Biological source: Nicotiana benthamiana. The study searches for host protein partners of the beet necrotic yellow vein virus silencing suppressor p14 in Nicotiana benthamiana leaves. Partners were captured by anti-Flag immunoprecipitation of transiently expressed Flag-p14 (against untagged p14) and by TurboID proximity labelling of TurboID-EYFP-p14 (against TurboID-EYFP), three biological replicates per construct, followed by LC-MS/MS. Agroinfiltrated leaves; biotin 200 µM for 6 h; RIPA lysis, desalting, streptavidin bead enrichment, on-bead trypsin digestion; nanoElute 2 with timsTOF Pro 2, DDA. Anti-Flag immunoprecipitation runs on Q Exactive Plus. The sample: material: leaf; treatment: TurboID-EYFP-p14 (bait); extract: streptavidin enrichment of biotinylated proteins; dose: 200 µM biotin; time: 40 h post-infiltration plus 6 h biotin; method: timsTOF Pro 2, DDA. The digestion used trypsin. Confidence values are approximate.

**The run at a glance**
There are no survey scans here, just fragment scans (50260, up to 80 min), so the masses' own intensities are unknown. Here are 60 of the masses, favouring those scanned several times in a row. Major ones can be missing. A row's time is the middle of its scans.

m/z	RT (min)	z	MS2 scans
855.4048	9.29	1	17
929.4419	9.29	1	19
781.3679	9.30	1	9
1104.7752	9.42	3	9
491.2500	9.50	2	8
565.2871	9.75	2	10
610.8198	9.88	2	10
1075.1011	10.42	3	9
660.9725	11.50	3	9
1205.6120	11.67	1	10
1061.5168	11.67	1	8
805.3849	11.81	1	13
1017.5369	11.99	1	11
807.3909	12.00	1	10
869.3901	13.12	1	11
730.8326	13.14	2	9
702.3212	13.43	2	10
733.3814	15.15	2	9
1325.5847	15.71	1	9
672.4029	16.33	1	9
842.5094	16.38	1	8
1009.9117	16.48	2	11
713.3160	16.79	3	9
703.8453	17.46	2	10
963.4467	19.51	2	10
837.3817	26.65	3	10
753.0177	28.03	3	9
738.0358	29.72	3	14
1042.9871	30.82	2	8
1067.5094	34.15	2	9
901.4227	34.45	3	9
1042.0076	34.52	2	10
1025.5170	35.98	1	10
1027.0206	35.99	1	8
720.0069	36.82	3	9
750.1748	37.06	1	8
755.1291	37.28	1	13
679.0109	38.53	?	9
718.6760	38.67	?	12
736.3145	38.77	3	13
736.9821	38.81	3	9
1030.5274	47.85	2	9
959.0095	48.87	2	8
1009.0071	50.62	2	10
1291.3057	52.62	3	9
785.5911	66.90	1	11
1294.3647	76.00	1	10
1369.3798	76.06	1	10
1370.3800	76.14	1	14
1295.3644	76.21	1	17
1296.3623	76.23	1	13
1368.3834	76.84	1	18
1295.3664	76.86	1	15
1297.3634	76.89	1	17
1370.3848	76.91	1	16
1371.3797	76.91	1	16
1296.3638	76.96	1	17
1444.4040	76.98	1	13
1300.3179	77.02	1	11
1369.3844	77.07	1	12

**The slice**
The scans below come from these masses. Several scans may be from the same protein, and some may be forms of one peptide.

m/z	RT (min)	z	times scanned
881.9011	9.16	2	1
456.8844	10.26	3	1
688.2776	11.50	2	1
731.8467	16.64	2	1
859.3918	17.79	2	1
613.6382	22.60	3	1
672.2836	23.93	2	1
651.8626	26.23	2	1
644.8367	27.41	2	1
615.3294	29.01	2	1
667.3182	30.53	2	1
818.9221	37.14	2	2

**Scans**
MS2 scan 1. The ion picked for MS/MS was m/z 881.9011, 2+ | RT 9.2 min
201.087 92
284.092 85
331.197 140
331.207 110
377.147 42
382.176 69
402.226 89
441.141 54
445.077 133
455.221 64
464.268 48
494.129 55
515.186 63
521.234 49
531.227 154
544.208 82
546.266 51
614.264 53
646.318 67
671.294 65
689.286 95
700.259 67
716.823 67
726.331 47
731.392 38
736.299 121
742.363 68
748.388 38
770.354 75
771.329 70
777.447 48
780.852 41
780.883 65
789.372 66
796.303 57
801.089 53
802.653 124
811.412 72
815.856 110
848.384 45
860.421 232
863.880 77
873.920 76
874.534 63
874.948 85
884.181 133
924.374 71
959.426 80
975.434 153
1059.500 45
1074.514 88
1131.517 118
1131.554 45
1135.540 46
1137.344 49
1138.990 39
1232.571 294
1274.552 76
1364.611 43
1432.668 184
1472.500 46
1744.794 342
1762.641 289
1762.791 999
Leading candidate: MAQAETGADNQESVPSK
Chance of being right: 90%
Protein: E3 UFM1-protein ligase 1 homolog (LOC107785453, A0AC58RZL5, Nicotiana tabacum)
Fragment ions: 331.197: y(3), 531.227: b(5), 614.264: b(6)-H2O, 671.294: b(7)-H2O, 689.286: b(7), 716.823: y(14)^2+, 780.852: y(15)^2+, 1074.514: y(10), 1131.517: y(11), 1232.571: y(12), 1432.668: y(14), 1762.791: precursor

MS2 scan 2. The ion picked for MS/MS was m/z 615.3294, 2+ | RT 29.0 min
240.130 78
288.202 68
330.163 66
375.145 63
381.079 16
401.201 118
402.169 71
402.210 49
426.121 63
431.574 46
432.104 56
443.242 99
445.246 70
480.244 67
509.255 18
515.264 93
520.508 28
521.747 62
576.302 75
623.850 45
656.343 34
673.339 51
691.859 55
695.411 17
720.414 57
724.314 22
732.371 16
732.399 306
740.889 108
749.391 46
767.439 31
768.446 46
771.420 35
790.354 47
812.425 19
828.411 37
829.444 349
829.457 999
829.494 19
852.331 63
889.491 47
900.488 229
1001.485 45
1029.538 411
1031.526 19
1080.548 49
Leading candidate: TVEAPPFEALR
Chance of being right: 99%
Protein: Topless-related protein 3-like isoform X1 (LOC104218047, A0A1U7VWG1, Nicotiana sylvestris)
Fragment ions: 288.202: y(2), 330.163: b(3), 401.201: b(4), 480.244: b(5)-H2O, 515.264: y(9)^2+, 732.399: y(6), 812.425: y(7)-NH3, 829.457: y(7), 900.488: y(8), 1029.538: y(9)

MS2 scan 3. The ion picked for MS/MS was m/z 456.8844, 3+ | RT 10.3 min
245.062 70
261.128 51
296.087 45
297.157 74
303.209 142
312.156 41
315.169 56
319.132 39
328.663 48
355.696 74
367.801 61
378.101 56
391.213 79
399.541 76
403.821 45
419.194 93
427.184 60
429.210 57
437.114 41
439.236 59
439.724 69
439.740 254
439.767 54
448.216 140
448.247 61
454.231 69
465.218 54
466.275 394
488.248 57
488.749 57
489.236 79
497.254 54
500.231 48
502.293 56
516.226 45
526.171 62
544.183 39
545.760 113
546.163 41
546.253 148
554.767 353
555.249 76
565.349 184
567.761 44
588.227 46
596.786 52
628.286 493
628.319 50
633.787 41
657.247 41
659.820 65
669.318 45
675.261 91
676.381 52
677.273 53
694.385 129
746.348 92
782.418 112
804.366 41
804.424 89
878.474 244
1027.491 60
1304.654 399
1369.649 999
Leading candidate: IM[+15.9949]DDPSEVYKR
Chance of being right: 99%
Protein: Protein ELC-like (LOC104236812, A0A1U7XAK5, Nicotiana sylvestris)
Fragment ions: 261.128: b(2), 303.209: y(2), 312.156: b(3)-CH4SO, 391.213: y(6)^2+, 419.194: y(10)^3+, 427.184: b(4)-CH4SO, 439.740: y(7)^2+, 466.275: y(3), 488.248: y(8)-H2O^2+, 488.749: y(8)-NH3^2+, 497.254: y(8)^2+, 545.760: y(9)-H2O^2+, 546.253: y(9)-NH3^2+, 554.767: y(9)^2+, 565.349: y(4), 588.227: b(5), 628.286: y(10)^2+, 657.247: b(6)-H2O, 675.261: b(6), 676.381: y(5)-H2O, 694.385: y(5), 878.474: y(7)

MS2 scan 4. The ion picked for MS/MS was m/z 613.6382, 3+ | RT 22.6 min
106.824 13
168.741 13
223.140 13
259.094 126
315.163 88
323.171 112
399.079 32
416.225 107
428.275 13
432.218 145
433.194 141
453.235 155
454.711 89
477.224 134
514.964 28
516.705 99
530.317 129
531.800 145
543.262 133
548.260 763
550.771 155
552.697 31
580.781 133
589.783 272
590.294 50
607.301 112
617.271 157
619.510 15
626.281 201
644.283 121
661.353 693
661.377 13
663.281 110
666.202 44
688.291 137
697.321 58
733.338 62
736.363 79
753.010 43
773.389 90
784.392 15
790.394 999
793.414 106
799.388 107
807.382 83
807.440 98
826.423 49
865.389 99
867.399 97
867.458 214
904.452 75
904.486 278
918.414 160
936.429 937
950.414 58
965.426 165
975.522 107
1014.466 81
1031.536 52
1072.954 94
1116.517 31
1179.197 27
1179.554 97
Leading candidate: TFKTEEEAIELANDTK
Chance of being right: 99%
Protein: Betaine aldehyde dehydrogenase, chloroplastic-like isoform X1 (LOC104226418, A0A1U7WDI7, Nicotiana sylvestris)
Fragment ions: 259.094: int. EE, 433.194: b(7)^2+, 477.224: y(4), 548.260: y(5), 580.781: b(10)-H2O^2+, 589.783: b(10)^2+, 607.301: b(5), 661.353: y(6), 736.363: b(6), 790.394: y(7), 865.389: b(7), 918.414: b(8)-H2O, 936.429: b(8)

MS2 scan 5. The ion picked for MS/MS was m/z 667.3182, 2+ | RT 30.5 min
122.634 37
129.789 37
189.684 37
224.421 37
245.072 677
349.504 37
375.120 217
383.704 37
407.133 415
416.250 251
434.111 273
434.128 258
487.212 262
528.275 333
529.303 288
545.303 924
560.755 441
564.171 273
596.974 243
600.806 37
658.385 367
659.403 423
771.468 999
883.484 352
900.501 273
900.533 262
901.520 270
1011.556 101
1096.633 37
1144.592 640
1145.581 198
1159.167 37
Leading candidate: [+42.0106]-M[+15.9949]DEELLELQR
Chance of being right: 99%
Protein: E3 UFM1-protein ligase 1 homolog (LOC107785453, A0AC58RZL5, Nicotiana tabacum)
Fragment ions: 434.128: b(3), 528.275: y(4)-NH3, 545.303: y(4), 658.385: y(5), 771.468: y(6), 883.484: y(7)-NH3, 900.501: y(7), 1011.556: y(8)-H2O, 1144.592: y(9)

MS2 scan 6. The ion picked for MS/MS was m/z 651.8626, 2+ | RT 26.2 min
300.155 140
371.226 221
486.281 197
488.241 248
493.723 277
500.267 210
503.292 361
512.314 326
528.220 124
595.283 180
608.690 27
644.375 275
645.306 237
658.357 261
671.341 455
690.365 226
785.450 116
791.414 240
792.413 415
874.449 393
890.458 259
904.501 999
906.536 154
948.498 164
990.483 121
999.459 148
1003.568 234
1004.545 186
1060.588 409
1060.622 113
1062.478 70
Leading candidate: IEGVITESDVLK
Chance of being right: 90%
Protein: Small heat shock protein (Nbshsp, A2A1W8, Nicotiana benthamiana)
Fragment ions: 300.155: b(3), 371.226: int. GVIT, 690.365: y(6), 791.414: y(7), 904.501: y(8), 1003.568: y(9), 1060.588: y(10)

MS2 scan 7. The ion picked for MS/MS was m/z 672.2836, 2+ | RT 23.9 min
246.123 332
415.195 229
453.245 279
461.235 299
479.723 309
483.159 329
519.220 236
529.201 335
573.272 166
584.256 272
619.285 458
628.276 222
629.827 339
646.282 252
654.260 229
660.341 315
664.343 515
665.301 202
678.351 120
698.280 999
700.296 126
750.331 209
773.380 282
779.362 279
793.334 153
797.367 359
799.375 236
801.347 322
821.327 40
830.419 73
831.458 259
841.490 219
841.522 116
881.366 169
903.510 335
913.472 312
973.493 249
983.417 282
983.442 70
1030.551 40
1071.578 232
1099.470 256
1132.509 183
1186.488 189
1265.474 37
Leading candidate: ASSDWVMDSMSK
Chance of being right: 90%
Protein: Phenylalanine ammonia-lyase (P45733, Nicotiana tabacum)
Fragment ions: 529.201: b(5)-H2O, 628.276: b(6)-H2O, 646.282: b(6), 698.280: y(6), 797.367: y(7), 983.442: y(8)

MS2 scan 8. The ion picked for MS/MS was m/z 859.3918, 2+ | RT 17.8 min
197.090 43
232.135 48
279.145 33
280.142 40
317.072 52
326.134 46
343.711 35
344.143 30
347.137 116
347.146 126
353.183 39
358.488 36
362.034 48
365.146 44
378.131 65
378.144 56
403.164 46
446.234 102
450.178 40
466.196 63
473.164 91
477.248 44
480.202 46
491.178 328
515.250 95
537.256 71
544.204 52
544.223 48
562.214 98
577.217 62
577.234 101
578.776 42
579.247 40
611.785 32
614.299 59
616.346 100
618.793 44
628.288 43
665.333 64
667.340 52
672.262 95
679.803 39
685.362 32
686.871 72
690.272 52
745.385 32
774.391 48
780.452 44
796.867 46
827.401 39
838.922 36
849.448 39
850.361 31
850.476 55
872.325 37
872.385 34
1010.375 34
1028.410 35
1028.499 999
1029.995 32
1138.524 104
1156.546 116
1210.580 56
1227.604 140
Leading candidate: [+42.0106]-ATEM[+15.9949]AQPDAEGIDGVR
Chance of being right: 90%
Protein: Protein transport protein SEC23 (LOC104245199, A0A1U7YII8, Nicotiana sylvestris)
Fragment ions: 197.090: b(2)-H2O, 326.134: b(3)-H2O, 344.143: b(3), 347.137: int. M[+15.9949]AQ, 378.131: int. TEM[+15.9949], 446.234: y(4), 473.164: b(4)-H2O, 491.178: b(4), 544.204: b(5)-H2O, 562.214: b(5), 578.776: y(11)^2+, 614.299: y(12)^2+, 616.346: y(6), 672.262: b(6)-H2O, 690.272: b(6), 745.385: y(7), 1028.499: y(10), 1156.546: y(11), 1210.580: y(12)-NH3, 1227.604: y(12)

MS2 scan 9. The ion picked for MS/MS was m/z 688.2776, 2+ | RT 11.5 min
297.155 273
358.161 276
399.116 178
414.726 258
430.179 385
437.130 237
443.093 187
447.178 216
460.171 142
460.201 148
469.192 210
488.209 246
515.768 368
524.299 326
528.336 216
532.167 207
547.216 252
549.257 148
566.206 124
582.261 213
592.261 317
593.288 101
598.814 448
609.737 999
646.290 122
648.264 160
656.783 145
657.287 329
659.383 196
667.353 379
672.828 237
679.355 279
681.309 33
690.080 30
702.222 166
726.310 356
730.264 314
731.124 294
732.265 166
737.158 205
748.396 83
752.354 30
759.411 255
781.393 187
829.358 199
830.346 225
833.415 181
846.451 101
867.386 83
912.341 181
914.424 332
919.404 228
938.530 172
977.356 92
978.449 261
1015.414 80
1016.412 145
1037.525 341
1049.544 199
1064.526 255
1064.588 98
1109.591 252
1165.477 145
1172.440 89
Relative to scan 7, the neutral mass is about 31.99 Da heavier. Shared peaks include scan 7's b(6). Moved by the same mass: scan 7's y(6) to 730.264, y(7) to 829.358, y(8) to 1015.414.
Leading candidate: ASSDWVM[+15.9949]DSM[+15.9949]SK
Chance of being right: 90%
Protein: Phenylalanine ammonia-lyase (P45733, Nicotiana tabacum)
Fragment ions: 547.216: b(5), 566.206: y(5)-NH3, 646.290: b(6), 730.264: y(6), 829.358: y(7), 977.356: b(9)-H2O, 1015.414: y(8)

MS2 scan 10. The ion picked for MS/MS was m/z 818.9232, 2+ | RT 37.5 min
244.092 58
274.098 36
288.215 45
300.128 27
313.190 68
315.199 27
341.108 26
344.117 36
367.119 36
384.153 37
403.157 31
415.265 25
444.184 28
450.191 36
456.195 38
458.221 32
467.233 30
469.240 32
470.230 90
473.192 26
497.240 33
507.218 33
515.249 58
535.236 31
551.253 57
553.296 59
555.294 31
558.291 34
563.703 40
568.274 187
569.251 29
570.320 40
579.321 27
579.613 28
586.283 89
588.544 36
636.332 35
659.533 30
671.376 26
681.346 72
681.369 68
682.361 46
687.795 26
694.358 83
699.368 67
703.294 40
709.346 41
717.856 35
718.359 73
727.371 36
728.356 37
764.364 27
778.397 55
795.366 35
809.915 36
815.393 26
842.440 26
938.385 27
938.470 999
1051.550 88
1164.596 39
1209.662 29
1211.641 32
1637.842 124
Leading candidate: AIQDGTIPFDQYLR
Chance of being right: 90%
Protein: Protein ELC-like (LOC104236812, A0A1U7XAK5, Nicotiana sylvestris)
Fragment ions: 244.092: int. QD, 313.190: b(3), 467.233: b(5)-H2O, 558.291: a(6), 568.274: b(6)-H2O, 569.251: b(6)-NH3, 579.321: y(4), 586.283: b(6), 671.376: a(7), 681.346: b(7)-H2O, 694.358: y(5), 699.368: b(7), 717.856: y(12)-H2O^2+, 718.359: y(12)-NH3^2+, 764.364: int. PFDQYL, 778.397: b(8)-H2O, 809.915: precursor-H2O^2+, 938.470: y(7), 1051.550: y(8)

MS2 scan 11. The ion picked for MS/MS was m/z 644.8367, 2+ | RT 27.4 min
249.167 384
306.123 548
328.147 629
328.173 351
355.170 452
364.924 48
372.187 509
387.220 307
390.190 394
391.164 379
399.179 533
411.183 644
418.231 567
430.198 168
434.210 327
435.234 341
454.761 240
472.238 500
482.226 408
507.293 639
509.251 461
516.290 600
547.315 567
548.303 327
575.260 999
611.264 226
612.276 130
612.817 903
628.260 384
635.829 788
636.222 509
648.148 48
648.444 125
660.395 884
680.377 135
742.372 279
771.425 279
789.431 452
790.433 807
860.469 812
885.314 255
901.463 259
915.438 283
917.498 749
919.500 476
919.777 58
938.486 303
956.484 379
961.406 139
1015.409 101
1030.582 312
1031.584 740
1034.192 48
Leading candidate: EELGAELLTGEK
Chance of being right: 99%
Protein: Phenylalanine ammonia-lyase (P45733, Nicotiana tabacum)
Fragment ions: 411.183: b(4)-H2O, 482.226: b(5)-H2O, 547.315: y(5), 611.264: b(6)-H2O, 635.829: precursor-H2O^2+, 660.395: y(6), 742.372: b(7), 771.425: y(7)-H2O, 789.431: y(7), 860.469: y(8), 917.498: y(9), 938.486: b(9)-H2O, 956.484: b(9), 1030.582: y(10)

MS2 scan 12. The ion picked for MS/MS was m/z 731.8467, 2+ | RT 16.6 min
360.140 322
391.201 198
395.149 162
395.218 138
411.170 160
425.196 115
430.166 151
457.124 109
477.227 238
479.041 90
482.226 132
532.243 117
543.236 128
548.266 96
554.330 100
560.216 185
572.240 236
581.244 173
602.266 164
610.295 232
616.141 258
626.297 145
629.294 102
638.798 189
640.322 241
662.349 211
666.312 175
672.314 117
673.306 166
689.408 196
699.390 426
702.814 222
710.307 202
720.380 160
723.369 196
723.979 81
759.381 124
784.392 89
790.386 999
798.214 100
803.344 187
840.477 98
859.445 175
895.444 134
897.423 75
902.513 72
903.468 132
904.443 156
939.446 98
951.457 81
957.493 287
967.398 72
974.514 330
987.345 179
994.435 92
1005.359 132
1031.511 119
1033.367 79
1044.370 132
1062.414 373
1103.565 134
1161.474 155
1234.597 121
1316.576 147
Compared with scan 4, this peptide measures about 376.21 Da lighter. The peaks in common include that scan's y(4), y(5) and y(7). Shifted by that mass: scan 4's b(6) to 360.140 (b(3) here), b(8) to 560.216 (b(5) here).
Leading candidate: TEEEAIELANDTK
Chance of being right: 99%
Protein: Betaine aldehyde dehydrogenase, chloroplastic-like isoform X1 (LOC104226418, A0A1U7WDI7, Nicotiana sylvestris)
Fragment ions: 360.140: b(3), 477.227: y(4), 548.266: y(5), 560.216: b(5), 672.314: y(12)-H2O^2+, 673.306: b(6), 790.386: y(7), 897.423: b(8)-H2O, 903.468: y(8), 957.493: y(9)-NH3, 974.514: y(9), 1103.565: y(10), 1316.576: b(12)

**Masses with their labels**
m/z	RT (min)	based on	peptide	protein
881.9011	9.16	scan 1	MAQAETGADNQESVPSK	E3 UFM1-protein ligase 1 homolog (A0AC58RZL5)
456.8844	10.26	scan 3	IM[+15.9949]DDPSEVYKR	Protein ELC-like (A0A1U7XAK5)
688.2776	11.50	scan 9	ASSDWVM[+15.9949]DSM[+15.9949]SK	Phenylalanine ammonia-lyase (P45733)
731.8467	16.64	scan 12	TEEEAIELANDTK	Betaine aldehyde dehydrogenase, chloroplastic-like isoform X1 (A0A1U7WDI7)
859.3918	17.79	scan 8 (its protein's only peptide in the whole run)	[+42.0106]-ATEM[+15.9949]AQPDAEGIDGVR	Protein transport protein SEC23 (A0A1U7YII8) (rests on one peptide)
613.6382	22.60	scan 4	TFKTEEEAIELANDTK	Betaine aldehyde dehydrogenase, chloroplastic-like isoform X1 (A0A1U7WDI7)
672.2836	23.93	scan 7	ASSDWVMDSMSK	Phenylalanine ammonia-lyase (P45733)
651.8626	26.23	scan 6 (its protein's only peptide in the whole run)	IEGVITESDVLK	Nbshsp (rests on one peptide)
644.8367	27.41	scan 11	EELGAELLTGEK	Phenylalanine ammonia-lyase (P45733)
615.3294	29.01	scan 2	TVEAPPFEALR	Topless-related protein 3-like isoform X1 (A0A1U7VWG1)
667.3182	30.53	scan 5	[+42.0106]-M[+15.9949]DEELLELQR	E3 UFM1-protein ligase 1 homolog (A0AC58RZL5)
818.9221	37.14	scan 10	AIQDGTIPFDQYLR	Protein ELC-like (A0A1U7XAK5)

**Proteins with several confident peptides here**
- Scans 1 and 5: 2 peptides of E3 UFM1-protein ligase 1 homolog (LOC107785453, A0AC58RZL5, Nicotiana tabacum). These scans cover residues 1-10 and 447-463 of its 814 residues.
- Scans 3 and 10: 2 peptides of Protein ELC-like (LOC104236812, A0A1U7XAK5, Nicotiana sylvestris). These scans cover residues 222-232 and 359-372 of its 413 residues.
- Scans 4 and 12: 2 peptides of Betaine aldehyde dehydrogenase, chloroplastic-like isoform X1 (LOC104226418, A0A1U7WDI7, Nicotiana sylvestris). These scans cover residues 404-419 of its 504 residues.
- Scans 7, 9 and 11: 2 peptides of Phenylalanine ammonia-lyase (P45733, Nicotiana tabacum). These scans cover residues 88-99 and 662-673 of its 712 residues.